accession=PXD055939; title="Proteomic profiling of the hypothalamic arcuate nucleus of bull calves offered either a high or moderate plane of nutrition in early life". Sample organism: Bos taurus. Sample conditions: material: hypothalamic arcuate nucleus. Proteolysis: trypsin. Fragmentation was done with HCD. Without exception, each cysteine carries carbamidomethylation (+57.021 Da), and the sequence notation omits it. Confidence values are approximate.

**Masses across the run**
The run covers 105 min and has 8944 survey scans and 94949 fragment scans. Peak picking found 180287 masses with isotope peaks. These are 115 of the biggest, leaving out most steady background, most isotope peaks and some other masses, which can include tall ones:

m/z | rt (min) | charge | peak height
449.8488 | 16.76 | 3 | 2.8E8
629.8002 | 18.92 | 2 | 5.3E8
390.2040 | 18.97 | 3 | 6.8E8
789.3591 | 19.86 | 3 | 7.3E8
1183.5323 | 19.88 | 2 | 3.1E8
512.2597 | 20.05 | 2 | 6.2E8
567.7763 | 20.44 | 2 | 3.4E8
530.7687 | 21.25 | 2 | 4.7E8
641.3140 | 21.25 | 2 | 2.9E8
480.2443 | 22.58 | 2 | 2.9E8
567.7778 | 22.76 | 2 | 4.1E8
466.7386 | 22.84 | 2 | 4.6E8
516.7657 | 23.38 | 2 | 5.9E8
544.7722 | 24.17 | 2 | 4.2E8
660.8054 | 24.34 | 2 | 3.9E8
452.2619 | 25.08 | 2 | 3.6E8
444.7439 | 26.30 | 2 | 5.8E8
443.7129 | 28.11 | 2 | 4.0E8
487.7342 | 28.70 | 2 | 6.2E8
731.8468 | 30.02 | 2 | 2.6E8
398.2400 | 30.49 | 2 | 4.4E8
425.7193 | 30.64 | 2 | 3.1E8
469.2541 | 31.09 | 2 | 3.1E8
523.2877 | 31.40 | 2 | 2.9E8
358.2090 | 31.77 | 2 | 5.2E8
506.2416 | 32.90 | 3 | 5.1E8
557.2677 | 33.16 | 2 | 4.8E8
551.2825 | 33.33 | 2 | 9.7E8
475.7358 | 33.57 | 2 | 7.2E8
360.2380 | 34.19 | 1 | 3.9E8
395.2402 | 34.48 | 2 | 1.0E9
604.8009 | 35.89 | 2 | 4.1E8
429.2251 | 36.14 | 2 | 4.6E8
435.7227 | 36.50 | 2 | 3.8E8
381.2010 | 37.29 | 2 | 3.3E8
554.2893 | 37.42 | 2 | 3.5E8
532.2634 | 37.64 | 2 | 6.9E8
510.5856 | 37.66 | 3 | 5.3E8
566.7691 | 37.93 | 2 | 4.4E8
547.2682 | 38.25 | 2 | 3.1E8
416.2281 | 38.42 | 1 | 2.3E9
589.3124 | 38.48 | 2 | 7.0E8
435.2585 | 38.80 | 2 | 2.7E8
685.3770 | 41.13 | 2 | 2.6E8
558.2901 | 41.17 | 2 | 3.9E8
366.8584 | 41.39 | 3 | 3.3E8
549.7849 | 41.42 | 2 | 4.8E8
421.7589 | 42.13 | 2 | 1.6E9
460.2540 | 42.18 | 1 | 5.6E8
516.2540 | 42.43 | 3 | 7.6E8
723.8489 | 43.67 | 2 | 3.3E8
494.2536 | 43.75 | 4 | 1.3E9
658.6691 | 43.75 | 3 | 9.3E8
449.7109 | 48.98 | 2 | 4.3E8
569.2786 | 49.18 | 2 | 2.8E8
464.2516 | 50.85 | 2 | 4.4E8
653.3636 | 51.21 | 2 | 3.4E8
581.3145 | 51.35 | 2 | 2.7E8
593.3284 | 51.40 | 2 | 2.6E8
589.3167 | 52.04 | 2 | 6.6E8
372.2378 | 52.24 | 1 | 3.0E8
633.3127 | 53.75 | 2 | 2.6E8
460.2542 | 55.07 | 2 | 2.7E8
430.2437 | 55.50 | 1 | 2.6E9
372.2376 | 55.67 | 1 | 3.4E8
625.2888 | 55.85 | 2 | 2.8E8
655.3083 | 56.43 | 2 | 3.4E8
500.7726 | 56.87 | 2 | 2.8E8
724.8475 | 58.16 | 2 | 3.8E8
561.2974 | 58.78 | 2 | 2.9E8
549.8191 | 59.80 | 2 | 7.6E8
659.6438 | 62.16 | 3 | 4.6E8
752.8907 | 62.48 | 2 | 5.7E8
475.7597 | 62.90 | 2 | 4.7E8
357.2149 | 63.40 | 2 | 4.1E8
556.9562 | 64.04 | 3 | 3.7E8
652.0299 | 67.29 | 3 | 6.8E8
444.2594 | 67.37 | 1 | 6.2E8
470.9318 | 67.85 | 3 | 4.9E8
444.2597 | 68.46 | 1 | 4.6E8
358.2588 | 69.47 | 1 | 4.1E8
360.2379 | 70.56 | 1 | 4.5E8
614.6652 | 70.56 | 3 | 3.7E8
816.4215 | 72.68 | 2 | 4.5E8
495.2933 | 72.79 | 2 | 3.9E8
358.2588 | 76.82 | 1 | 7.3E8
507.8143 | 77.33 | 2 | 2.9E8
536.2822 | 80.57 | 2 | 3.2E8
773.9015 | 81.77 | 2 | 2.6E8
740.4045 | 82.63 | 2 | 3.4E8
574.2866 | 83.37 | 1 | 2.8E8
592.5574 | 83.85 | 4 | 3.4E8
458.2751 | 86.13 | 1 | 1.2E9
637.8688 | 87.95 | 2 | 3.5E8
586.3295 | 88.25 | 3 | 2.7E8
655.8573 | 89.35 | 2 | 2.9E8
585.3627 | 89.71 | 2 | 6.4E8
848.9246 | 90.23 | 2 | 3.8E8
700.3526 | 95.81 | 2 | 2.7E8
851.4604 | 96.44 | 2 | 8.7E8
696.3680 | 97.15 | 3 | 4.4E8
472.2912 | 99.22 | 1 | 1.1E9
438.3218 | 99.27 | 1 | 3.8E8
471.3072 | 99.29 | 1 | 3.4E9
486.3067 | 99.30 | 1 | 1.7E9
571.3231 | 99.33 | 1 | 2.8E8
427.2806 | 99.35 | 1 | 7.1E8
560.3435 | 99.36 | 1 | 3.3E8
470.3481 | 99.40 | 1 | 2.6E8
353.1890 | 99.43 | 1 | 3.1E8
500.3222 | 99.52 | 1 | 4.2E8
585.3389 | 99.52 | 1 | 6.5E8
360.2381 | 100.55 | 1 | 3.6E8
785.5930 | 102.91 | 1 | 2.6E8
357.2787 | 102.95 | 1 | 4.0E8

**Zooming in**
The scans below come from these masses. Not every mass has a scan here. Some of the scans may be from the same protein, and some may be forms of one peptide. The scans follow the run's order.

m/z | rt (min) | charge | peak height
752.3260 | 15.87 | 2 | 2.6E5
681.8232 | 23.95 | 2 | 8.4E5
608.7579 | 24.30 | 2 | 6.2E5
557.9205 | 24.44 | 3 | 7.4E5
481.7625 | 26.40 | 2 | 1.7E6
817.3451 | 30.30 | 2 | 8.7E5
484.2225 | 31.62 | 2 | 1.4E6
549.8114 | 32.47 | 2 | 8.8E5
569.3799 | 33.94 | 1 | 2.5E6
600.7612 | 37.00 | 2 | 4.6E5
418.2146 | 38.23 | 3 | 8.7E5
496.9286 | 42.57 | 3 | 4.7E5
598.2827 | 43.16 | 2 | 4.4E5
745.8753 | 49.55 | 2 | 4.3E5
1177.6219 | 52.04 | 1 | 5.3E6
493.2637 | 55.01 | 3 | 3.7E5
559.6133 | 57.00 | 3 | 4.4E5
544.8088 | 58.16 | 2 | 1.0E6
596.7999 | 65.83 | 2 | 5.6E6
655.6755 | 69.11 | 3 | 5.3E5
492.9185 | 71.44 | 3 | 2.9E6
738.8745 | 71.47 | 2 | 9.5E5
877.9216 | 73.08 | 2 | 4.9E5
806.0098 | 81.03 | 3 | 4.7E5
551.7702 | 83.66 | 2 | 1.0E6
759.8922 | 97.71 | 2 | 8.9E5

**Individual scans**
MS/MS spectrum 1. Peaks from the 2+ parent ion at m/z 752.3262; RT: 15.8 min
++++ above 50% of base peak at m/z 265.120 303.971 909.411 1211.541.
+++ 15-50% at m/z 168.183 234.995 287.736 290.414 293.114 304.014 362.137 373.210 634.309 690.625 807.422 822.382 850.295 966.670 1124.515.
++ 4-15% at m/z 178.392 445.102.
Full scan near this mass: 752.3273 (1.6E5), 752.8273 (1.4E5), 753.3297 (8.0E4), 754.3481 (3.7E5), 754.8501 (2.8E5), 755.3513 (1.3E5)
Rank 1: EYSSQSSTSSSPEK [90%]
Source protein: Ankyrin 3 (ANK3, A0AAA9RXF1)
Ion assignments: a2 (265.120), b2 (293.114), b3-H2O (362.137), y3 (373.210), y6 (634.309), y8 (822.382), y9 (909.411), y11 (1124.515), y12 (1211.541)

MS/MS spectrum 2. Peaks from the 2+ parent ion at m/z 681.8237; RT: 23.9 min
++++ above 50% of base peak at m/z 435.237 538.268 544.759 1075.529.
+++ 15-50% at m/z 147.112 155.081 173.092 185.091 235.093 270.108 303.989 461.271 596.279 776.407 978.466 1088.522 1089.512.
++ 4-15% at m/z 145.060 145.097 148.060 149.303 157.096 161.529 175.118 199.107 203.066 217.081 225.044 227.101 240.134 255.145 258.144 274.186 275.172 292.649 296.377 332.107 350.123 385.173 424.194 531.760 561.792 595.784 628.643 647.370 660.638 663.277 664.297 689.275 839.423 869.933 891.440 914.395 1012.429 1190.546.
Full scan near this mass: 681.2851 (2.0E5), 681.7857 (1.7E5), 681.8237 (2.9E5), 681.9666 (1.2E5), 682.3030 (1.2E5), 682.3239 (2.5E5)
Rank 1: ATDPSDESVSVQK [99%]
Source protein: Ankyrin 3 (ANK3, A0AAA9RXF1)
Ion assignments: a2 (145.097), y1 (147.112), b2-H2O (155.081), int. PS-CO (157.096), b2 (173.092), int. PS (185.091), int. SD (203.066), int. TD (217.081), y2-NH3 (258.144), b3-H2O (270.108), y2 (275.172), int. SDE (332.107), b4 (385.173), y4 (461.271), y10++ (538.268), y11++ (595.784), y6 (647.370), y7 (776.407), y8 (891.440), y9 (978.466), y10 (1075.529), y11 (1190.546)

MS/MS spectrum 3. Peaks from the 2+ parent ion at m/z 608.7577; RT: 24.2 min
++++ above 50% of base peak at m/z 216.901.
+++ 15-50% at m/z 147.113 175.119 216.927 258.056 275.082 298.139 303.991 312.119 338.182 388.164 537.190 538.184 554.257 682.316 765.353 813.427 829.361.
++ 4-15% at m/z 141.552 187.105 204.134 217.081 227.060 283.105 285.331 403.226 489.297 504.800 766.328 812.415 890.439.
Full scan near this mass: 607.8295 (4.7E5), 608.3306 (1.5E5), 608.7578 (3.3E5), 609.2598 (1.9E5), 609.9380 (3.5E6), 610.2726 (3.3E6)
Rank 1: CNLM(+15.99)QSEYR [99%]
Source protein: Syntaxin-4 (STX4, Q3SWZ3)
Ion assignments: y1 (175.119), b2-NH3 (258.056), b2 (275.082), y2 (338.182), b3 (388.164), y4 (554.257), y5 (682.316), y6-CH4SO (765.353)

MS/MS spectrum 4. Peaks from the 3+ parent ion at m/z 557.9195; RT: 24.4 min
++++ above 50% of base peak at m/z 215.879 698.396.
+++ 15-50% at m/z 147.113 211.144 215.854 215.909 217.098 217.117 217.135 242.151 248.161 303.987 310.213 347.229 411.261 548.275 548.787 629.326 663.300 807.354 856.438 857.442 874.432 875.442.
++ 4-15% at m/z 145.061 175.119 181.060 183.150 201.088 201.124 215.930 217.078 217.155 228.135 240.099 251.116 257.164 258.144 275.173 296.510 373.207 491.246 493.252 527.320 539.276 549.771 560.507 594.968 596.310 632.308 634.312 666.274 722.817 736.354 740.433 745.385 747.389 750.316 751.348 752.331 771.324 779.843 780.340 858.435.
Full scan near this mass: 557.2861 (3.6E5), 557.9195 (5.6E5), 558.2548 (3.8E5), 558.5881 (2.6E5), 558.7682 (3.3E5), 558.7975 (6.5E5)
Rank 1: LNLHEEEGSN(+0.98)GSEQK [99%]
Source protein: Ankyrin 3 (ANK3, A0AAA9RXF1)
Ion assignments: y1 (147.113), b2 (228.135), y2-H2O (257.164), y2-NH3 (258.144), y2 (275.173), y4 (491.246), y5 (548.275), y6 (663.300), y12++ (666.274), y13++ (722.817), b6 (736.354), y7 (750.316), y14-NH3++ (771.324), y14++ (779.843), y14++ 13C (780.340), y8 (807.354)

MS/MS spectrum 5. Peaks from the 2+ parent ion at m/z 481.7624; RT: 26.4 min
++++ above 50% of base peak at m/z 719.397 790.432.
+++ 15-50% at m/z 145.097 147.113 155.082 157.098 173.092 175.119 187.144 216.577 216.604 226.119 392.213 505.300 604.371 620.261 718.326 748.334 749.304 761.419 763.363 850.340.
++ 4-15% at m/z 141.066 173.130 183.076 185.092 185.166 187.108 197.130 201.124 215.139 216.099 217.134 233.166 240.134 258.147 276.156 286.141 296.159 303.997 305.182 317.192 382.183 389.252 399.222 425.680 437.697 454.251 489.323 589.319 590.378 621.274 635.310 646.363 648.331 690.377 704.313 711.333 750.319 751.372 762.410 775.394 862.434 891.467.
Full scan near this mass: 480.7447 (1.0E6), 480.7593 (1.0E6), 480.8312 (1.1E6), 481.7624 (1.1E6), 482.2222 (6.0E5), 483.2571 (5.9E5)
Rank 1: ATADVISSAK [99%]
Source protein: Ankyrin 3 (ANK3, A0AAA9RXF1)
Ion assignments: a2 (145.097), y1 (147.113), b2-H2O (155.082), b2 (173.092), y2-NH3 (201.124), b3-H2O (226.119), int. ADV (286.141), y3 (305.182), y4 (392.213), int. ADVI (399.222), y5 (505.300), y6 (604.371), y7 (719.397), y8 (790.432)
Probable second peptide in the scan: SPPGLCNM(+15.99)YQDGHHAAR, 4+, precursor 482.46. Ions: y1 (175.119), b2 (185.092), y3 (317.192), y4 (454.251), y6 (648.331), y7 (763.363)

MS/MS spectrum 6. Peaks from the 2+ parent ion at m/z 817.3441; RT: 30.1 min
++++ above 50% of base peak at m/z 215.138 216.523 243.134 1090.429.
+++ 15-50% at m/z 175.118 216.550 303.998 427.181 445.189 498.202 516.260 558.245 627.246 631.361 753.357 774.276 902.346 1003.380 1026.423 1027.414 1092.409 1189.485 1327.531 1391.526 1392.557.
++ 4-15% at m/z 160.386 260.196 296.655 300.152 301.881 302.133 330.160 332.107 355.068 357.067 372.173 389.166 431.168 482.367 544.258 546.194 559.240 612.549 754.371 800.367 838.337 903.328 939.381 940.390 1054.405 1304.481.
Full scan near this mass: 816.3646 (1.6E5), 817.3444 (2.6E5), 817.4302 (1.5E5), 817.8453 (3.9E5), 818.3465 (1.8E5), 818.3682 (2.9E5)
Rank 1: LESDVSTQM(+15.99)EYCR [99%]
Source protein: Fibrinogen beta chain (FGB, P02676)
Ion assignments: y1 (175.118), a2 (215.138), b2 (243.134), int. SDV (302.133), b3 (330.160), int. ESD (332.107), int. SDVS (389.166), b4-H2O (427.181), b4 (445.189), y3 (498.202), a5 (516.260), b5 (544.258), y4 (627.246), y5 (774.276), y6 (902.346), y7 (1003.380), y8-CH4SO (1026.423), y8 (1090.429), y9 (1189.485), y11 (1391.526)

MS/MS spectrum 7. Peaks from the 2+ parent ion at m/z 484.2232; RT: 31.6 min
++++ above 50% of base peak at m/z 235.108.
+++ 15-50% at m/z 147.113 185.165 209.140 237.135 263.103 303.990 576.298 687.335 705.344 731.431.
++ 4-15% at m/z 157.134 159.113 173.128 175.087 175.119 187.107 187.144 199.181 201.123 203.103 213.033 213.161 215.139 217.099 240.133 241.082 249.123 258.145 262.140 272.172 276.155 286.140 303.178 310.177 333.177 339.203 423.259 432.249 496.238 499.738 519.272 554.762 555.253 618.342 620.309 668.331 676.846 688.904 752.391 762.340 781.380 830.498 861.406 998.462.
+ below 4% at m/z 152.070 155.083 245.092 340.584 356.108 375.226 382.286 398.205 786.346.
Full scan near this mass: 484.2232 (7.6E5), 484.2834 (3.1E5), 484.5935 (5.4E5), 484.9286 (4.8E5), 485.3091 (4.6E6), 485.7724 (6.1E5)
Rank 1: DFEGSGLDK [99%]
Source protein: Tubulin-specific chaperone C (TBCC, Q3SZE9)
Ion assignments: y1 (147.113), a2 (235.108), int. SGL-H2O (240.133), b2-H2O (245.092), int. SGL (258.145), y2 (262.140), b2 (263.103), int. GLD (286.140), y3 (375.226), y4 (432.249), y5 (519.272), y6 (576.298), y7-H2O (687.335), y7 (705.344)
Probable second peptide in the scan: HVLATLGEK, 2+, precursor 484.28. Ions: b2 (237.135), y2 (276.155), y3 (333.177), y6 (618.342), y7 (731.431), y8 (830.498)

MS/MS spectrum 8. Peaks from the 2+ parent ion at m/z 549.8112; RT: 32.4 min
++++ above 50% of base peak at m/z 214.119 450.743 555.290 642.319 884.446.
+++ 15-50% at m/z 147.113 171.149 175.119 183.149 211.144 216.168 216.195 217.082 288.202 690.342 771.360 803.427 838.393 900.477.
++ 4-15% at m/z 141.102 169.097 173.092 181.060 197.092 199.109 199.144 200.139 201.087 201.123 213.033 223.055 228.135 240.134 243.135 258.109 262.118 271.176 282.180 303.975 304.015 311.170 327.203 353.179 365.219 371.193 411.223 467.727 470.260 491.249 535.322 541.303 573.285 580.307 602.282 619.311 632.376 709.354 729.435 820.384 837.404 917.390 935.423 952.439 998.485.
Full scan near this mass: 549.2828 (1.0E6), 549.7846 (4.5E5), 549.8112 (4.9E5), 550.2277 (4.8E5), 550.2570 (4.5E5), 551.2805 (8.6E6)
Rank 1: VVPLAQTEGGK [99%]
Source protein: Ankyrin 3 (ANK3, A0AAA9RXF1)
Ion assignments: y1 (147.113), a2 (171.149), b2 (199.144), int. PLA (282.180), y9++ (450.743), y5 (491.249), precursor-NH3++ (541.303), y6-NH3 (602.282), y6 (619.311), y7 (690.342), y8 (803.427), y9 (900.477)
Probable second peptide in the scan: VNLESPGPER, 2+, precursor 549.28. Ions: y1 (175.119), b2 (214.119), b3 (327.203), y5 (555.290), y6 (642.319), y7 (771.360), y8 (884.446), y9 (998.485)

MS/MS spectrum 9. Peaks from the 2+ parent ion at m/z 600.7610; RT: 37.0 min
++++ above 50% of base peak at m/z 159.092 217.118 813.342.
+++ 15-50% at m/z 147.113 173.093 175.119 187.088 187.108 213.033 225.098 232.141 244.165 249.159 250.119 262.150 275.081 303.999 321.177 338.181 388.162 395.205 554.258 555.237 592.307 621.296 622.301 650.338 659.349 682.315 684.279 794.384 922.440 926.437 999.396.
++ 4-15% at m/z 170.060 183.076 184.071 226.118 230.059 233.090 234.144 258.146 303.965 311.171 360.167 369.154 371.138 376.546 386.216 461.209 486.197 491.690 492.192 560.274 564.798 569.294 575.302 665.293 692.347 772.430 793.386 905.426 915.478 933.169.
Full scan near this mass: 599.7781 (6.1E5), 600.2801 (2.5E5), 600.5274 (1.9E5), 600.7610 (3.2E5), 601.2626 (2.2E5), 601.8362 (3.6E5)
Against scan 3, the neutral mass is about 15.99 Da lighter. The peaks in common include scan 3's b2, b3, y1, y2, y4 and y5.
Rank 1: CNLMQSEYR [99%]
Source protein: Syntaxin-4 (STX4, Q3SWZ3)
Ion assignments: y1 (175.119), b2 (275.081), y2 (338.181), a3 (360.167), b3-NH3 (371.138), b3 (388.162), y4 (554.258), y5-NH3 (665.293), y5 (682.315), y7 (926.437)
Probable second peptide in the scan: QEATLVVGGDGR, 2+, precursor 601.31. Ions: y2 (232.141), y5 (461.209), y6 (560.274), y7 (659.349), y8 (772.430)

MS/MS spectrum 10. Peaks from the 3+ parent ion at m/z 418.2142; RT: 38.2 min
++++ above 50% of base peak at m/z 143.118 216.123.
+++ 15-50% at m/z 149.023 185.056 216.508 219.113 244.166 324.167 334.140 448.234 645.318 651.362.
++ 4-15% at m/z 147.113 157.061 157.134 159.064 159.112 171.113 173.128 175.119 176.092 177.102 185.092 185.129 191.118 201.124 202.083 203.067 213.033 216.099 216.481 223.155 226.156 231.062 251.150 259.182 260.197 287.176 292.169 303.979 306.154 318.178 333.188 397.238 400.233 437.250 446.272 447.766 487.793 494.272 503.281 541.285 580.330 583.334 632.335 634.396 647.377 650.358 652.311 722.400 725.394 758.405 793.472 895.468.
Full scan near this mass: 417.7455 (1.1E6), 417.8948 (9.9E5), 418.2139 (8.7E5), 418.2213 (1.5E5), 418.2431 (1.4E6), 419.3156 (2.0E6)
Rank 1: DDQTPLHISAR [99%]
Source protein: Ankyrin 3 (ANK3, A0AAA9RXF1)
Ion assignments: y1 (175.119), a2 (203.067), b2 (231.062), y5++ (292.169), y3 (333.188), y7++ (397.238), y4 (446.272), y8++ (447.766), y9-NH3++ (503.281), y5 (583.334), y7 (793.472)

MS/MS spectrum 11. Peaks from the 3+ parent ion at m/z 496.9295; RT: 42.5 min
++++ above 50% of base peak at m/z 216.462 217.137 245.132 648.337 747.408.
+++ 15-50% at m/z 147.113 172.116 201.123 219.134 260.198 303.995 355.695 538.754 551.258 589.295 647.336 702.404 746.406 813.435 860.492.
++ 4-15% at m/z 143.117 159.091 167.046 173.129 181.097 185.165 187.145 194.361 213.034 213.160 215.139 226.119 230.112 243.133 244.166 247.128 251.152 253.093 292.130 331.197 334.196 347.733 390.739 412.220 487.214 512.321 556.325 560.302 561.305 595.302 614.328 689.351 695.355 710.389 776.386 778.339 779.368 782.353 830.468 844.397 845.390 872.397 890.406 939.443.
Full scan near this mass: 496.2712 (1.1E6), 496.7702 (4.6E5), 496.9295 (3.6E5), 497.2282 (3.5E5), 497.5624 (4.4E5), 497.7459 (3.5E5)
Rank 1: VTVLHYSGDVSSPK [90%]
Source protein: Ankyrin 3 (ANK3, A0AAA9RXF1)
Ion assignments: y1 (147.113), a2 (173.129), b2 (201.123), y2 (244.166), y3 (331.197), y10++ (538.754), y11++ (595.302), y7 (689.351), y13++ (695.355), y8 (776.386), y9 (939.443)

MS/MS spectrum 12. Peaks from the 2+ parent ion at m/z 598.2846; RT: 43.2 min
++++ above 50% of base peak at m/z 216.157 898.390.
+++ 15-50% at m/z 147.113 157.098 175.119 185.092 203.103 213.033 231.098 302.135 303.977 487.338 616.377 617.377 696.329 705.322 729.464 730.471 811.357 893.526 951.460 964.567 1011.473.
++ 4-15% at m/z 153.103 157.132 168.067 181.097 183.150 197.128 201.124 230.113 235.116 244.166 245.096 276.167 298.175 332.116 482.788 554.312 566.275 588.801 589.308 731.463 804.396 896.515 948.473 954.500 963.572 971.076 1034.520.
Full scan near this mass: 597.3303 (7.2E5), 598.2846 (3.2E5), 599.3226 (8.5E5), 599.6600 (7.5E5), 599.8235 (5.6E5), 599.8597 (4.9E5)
Rank 1: SPLSDSGFETR [99%]
Source protein: Ankyrin 3 (ANK3, A0AAA9RXF1)
Ion assignments: a2 (157.098), y1 (175.119), b2 (185.092), y2 (276.167), b3 (298.175), y6 (696.329), y7 (811.357), y8 (898.390), y9 (1011.473)

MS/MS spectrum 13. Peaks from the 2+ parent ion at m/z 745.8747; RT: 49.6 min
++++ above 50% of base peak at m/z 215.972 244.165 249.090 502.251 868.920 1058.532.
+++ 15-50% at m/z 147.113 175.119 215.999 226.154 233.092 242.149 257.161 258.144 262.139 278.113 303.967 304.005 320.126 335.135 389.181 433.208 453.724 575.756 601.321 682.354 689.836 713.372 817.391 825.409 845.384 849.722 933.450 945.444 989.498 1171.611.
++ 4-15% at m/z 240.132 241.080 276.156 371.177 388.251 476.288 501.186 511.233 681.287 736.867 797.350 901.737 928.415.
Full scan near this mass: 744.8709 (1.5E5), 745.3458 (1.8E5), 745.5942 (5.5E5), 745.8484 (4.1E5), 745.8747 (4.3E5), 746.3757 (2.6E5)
Rank 1: M(+15.99)TAILQTDVPEEK [99%]
Source protein: Ankyrin 3 (ANK3, A0AAA9RXF1)
Ion assignments: y1 (147.113), b2 (249.090), y2-H2O (258.144), y2 (276.156), b3 (320.126), b4 (433.208), y4 (502.251), y5 (601.321), precursor-H2O++ (736.867), y7 (817.391), y8-NH3 (928.415), y8 (945.444), b9 (989.498), y9 (1058.532), y10 (1171.611)

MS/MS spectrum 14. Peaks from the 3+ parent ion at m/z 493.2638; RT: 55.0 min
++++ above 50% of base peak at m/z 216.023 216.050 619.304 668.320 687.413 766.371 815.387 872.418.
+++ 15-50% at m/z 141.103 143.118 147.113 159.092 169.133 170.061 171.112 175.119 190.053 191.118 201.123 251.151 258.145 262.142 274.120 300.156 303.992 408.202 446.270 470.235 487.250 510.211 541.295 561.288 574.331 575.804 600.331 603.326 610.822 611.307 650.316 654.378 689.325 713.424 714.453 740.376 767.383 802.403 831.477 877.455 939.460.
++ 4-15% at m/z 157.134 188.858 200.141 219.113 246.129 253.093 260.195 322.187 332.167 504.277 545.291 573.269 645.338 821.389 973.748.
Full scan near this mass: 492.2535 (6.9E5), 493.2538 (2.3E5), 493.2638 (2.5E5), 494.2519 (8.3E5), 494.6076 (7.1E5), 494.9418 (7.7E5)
Rank 1: SGLAPLHLAAQEDR [90%]
Source protein: Ankyrin 3 (ANK3, A0AAA9RXF1)
Ion assignments: y1 (175.119), b3 (258.145), y8++ (470.235), y11++ (610.822), y6 (689.325), y7 (802.403), y8 (939.460)

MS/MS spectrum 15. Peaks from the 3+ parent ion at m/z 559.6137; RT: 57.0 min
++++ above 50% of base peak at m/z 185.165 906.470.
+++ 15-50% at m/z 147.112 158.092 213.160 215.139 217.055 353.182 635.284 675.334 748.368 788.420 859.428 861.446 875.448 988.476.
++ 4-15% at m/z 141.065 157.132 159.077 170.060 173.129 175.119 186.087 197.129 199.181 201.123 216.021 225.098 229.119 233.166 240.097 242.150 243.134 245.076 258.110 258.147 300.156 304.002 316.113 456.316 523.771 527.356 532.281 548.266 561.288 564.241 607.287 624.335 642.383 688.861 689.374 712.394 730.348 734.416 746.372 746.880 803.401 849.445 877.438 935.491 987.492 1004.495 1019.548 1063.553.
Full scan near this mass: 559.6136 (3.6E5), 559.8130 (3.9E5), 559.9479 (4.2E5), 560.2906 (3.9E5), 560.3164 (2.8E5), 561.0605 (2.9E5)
Rank 1: NADEAIQFINEREK [99%]
Source protein: Aldehyde dehydrogenase (ALDH3A2, A0A3Q1LV44)
Ion assignments: y1 (147.112), a2 (158.092), b2 (186.087), y2-H2O (258.147), y8-NH3++ (523.771), y8++ (532.281), y10++ (624.335), y5 (675.334), y11++ (688.861), y12++ (746.372), y12++ 13C (746.880), y6 (788.420), y7 (935.491), y8 (1063.553)

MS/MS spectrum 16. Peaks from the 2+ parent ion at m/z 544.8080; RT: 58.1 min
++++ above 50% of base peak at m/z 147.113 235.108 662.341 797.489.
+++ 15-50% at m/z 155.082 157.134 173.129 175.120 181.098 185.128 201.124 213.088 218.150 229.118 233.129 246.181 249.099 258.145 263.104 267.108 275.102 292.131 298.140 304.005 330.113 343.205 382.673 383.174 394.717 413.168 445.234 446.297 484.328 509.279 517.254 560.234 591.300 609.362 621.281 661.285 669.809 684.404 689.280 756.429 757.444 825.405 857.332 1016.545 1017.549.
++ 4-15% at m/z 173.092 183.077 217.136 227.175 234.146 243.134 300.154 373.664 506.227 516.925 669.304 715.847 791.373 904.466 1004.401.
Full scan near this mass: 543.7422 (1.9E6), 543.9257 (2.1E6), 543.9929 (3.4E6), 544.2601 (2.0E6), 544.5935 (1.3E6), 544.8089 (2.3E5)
Rank 1: YQLAEPVIR [90%]
Source protein: Ankyrin 3 (ANK3, A0AAA9RXF1)
Ion assignments: y1 (175.120), b2-NH3 (275.102), b2 (292.131), y4 (484.328), y6 (684.404), y7 (797.489)
Probable second peptide in the scan: EAM(+15.99)EHPYFYTVVK, 3+, precursor 543.93. Ions: y1 (147.113), y2 (246.181), y4 (446.297), y5 (609.362), y6 (756.429), y8 (1016.545)

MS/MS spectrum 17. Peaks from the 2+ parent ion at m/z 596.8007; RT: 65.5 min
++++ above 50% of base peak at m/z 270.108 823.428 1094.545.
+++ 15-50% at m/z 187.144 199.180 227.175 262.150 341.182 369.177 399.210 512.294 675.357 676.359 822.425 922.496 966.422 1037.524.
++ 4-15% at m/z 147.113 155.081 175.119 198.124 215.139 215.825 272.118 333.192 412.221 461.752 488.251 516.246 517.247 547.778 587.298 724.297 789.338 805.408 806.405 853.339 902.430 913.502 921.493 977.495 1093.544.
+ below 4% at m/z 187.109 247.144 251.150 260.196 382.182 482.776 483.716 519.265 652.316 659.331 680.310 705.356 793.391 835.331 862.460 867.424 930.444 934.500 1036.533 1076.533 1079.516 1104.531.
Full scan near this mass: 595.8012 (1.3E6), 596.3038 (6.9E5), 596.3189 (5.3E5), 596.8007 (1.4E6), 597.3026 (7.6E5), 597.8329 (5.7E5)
Rank 1: LLIEM(+15.99)EDWK [90%]
Source protein: Fibrinogen beta chain (FGB, P02676)
Ion assignments: y1 (147.113), a2 (199.180), b2 (227.175), y2 (333.192), y7++ (483.716), y5 (724.297), y6-CH4SO (789.338), y6-H2O (835.331), y6 (853.339), y7-CH4SO (902.430), y7 (966.422), y8 (1079.516)

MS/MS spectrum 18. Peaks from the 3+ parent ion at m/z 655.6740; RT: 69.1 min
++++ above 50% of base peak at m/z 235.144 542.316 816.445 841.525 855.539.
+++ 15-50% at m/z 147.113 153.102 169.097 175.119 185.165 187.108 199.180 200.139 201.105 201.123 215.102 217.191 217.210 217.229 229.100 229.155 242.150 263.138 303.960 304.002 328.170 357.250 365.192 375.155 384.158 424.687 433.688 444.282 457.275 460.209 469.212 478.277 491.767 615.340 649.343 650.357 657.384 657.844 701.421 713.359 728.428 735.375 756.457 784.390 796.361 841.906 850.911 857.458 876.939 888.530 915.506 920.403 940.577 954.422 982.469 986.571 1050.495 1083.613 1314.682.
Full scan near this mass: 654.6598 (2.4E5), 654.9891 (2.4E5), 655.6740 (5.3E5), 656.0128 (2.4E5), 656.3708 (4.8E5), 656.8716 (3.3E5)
Rank 1: QMP(+15.99)GHAEVALVN(+0.98)GSISPLK [90%]; QM(+15.99)PGHAEVALVN(+0.98)GSISPLK [10%]
Source protein: Ankyrin 3 (ANK3, A0AAA9RXF1)
Ion assignments under the best match: y1 (147.113), y3 (357.250), b7-H2O++ (375.155), b7++ (384.158), b8-H2O++ (424.687), b8++ (433.688), y4 (444.282), b9-H2O++ (460.209), b9++ (469.212), y7 (701.421), b16-NH3++ (796.361), y8 (816.445), y9 (915.506), b9-NH3 (920.403), b10 (1050.495)

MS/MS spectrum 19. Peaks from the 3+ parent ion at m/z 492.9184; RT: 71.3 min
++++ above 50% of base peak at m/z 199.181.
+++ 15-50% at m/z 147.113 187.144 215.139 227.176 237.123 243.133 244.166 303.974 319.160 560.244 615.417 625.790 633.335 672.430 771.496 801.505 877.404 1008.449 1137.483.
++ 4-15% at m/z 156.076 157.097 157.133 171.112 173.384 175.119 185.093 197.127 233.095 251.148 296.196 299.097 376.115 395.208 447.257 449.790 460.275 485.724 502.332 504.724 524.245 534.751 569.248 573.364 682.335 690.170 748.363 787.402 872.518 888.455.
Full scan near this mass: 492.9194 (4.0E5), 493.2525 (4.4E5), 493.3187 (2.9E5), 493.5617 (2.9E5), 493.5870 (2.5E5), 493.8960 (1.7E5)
Compared with scan 17, the neutral mass is about 284.15 Da heavier. The peaks in common include scan 17's b2 and y1. Moved by the same mass, divided by the ion's charge: scan 17's y5 to 1008.449 (y8 here), y6 to 1137.483 (y9 here), y7++ to 625.790 (y10++ here).
Rank 1: LLIEMEDWKGDK [99%]
Source protein: Fibrinogen beta chain (FGB, P02676)
Ion assignments: y1 (147.113), a2 (199.181), int. IE-CO (215.139), b2 (227.176), int. IE (243.133), y3 (319.160), int. MED (376.115), y4 (447.257), y8++ (504.724), y9-H2O++ (560.244), y9++ (569.248), y10++ (625.790), y5 (633.335), y11++ (682.335), y6 (748.363), y7 (877.404), y8 (1008.449), y9 (1137.483)

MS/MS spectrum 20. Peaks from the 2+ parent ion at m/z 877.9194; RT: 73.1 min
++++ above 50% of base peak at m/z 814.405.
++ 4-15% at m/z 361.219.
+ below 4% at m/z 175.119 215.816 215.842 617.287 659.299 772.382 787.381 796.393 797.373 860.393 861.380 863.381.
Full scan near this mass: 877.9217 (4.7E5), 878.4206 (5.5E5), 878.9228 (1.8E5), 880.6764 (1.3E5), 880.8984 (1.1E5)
Rank 1: DVASPNWNVLPEEER [60%]
Source protein: Tubulin-specific chaperone C (TBCC, Q3SZE9), if the peptide is right
Ion assignments: y1 (175.119), y5 (659.299), y6 (772.382)

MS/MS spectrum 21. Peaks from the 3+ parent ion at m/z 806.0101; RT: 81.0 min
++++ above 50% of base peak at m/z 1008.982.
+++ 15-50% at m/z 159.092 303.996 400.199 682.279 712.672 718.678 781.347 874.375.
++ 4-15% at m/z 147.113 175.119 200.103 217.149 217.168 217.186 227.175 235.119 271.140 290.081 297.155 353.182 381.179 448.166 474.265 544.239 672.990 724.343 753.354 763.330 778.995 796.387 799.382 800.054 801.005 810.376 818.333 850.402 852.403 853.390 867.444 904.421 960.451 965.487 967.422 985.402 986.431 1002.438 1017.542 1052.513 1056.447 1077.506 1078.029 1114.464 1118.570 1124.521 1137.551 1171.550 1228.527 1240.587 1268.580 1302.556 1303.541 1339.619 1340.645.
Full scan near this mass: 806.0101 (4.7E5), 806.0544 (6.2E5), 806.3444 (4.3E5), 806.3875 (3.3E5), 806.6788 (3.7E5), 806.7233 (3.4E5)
Rank 1: HGTDDGVVWM(+15.99)NWQGSWYSM(+15.99)K [99%]
Source protein: Fibrinogen beta chain (FGB, P02676)
Ion assignments: y1 (147.113), immonium W (159.092), y3 (381.179), int. WM(+15.99)N (448.166), y4 (544.239), b7 (682.279), a8 (753.354), b8-H2O (763.330), b8 (781.347), y7-CH4SO (810.376), y12++ (818.333), y7 (874.375), b9 (967.422), y8-NH3 (985.402), y8 (1002.438), b10 (1114.464), y9-CH4SO (1124.521), y10 (1302.556)

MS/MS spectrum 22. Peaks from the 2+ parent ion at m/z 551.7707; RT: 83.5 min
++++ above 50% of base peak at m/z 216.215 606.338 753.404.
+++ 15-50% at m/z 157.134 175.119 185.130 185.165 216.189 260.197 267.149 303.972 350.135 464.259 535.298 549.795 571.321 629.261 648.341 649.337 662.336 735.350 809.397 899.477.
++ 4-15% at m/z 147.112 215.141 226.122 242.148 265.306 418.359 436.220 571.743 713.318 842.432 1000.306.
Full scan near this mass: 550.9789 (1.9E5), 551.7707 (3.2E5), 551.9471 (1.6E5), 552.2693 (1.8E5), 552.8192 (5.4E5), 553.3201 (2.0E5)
Rank 1: SDFFAAAFAR [99%]
Source protein: Tubulin-specific chaperone C (TBCC, Q3SZE9)
Ion assignments: y1 (175.119), b3 (350.135), y4 (464.259), y5 (535.298), y6 (606.338), y7 (753.404)

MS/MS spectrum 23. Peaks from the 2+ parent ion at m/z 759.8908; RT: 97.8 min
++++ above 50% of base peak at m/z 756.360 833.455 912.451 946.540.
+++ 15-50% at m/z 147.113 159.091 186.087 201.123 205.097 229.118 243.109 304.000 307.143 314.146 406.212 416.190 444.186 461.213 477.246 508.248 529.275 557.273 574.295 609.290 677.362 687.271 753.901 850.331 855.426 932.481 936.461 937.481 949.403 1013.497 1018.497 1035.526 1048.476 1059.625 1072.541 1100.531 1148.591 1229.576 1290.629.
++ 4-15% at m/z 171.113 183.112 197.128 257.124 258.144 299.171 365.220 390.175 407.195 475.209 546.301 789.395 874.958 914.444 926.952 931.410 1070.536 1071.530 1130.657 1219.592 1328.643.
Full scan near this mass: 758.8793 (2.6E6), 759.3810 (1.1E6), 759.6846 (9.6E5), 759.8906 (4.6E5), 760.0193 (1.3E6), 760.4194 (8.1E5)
Rank 1: GGQQLVFNFYAFK [90%]
Source protein: Ankyrin 3 (ANK3, A0AAA9RXF1)
Ion assignments: y1 (147.113), b3 (243.109), y3 (365.220), y6 (789.395), y7 (936.461), y8-NH3 (1018.497), y8 (1035.526)
Probable second peptide in the scan: FGANAILGVSLAVCK, 2+, precursor 760.42. Ions: b2 (205.097), y2 (307.143), b4 (390.175), y3 (406.212), b5 (461.213), y4 (477.246), b6 (574.295), y6 (677.362), y8 (833.455), y9 (946.540), y10 (1059.625), y11 (1130.657)

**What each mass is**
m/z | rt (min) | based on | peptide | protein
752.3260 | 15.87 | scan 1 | EYSSQSSTSSSPEK | ANK3
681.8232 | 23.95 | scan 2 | ATDPSDESVSVQK | ANK3
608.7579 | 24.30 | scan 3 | CNLM(+15.99)QSEYR | STX4
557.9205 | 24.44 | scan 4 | LNLHEEEGSN(+0.98)GSEQK | ANK3
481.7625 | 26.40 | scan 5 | ATADVISSAK | ANK3
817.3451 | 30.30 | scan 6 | LESDVSTQM(+15.99)EYCR | FGB
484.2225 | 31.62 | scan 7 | DFEGSGLDK | TBCC
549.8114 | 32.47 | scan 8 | VVPLAQTEGGK | ANK3
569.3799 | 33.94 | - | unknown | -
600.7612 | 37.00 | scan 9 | CNLMQSEYR | STX4
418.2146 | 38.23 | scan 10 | DDQTPLHISAR | ANK3
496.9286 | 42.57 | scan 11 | VTVLHYSGDVSSPK | ANK3
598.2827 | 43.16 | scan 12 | SPLSDSGFETR | ANK3
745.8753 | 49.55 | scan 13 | M(+15.99)TAILQTDVPEEK | ANK3
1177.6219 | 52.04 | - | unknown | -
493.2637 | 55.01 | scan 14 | SGLAPLHLAAQEDR | ANK3
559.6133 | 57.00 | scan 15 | NADEAIQFINEREK | ALDH3A2
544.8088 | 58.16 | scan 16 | YQLAEPVIR | ANK3
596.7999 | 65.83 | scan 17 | LLIEM(+15.99)EDWK | FGB
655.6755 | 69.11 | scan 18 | QMP(+15.99)GHAEVALVN(+0.98)GSISPLK (site uncertain) | ANK3
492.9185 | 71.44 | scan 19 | LLIEMEDWKGDK | FGB
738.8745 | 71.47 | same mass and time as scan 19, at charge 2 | LLIEMEDWKGDK | FGB
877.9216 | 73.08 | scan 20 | DVASPNWNVLPEEER (uncertain) | TBCC, if the peptide is right
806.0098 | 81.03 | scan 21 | HGTDDGVVWM(+15.99)NWQGSWYSM(+15.99)K | FGB
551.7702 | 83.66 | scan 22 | SDFFAAAFAR | TBCC
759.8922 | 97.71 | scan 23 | GGQQLVFNFYAFK | ANK3

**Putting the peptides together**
- Scans 1, 2, 4, 5, 8, 10, 11, 12, 13, 14, 16, 18 and 23: 13 peptides of Ankyrin 3 (ANK3, A0AAA9RXF1). These scans cover residues 498-508, 696-709, 1379-1391, 1684-1693, 1706-1724, 1915-1927, 2122-2132, 2535-2548, 2616-2629, 2766-2778, 3073-3083, 3289-3297 and 4331-4345 of its 4367 residues.
- Scans 6, 17, 19 and 21: 4 peptides of Fibrinogen beta chain (FGB, P02676). These scans cover residues 189-201, 317-328 and 436-455 of its 468 residues.
- Scans 7 and 22: 2 peptides of Tubulin-specific chaperone C (TBCC, Q3SZE9). These scans cover residues 57-66 and 301-309 of its 345 residues. Scan 20 may belong here too.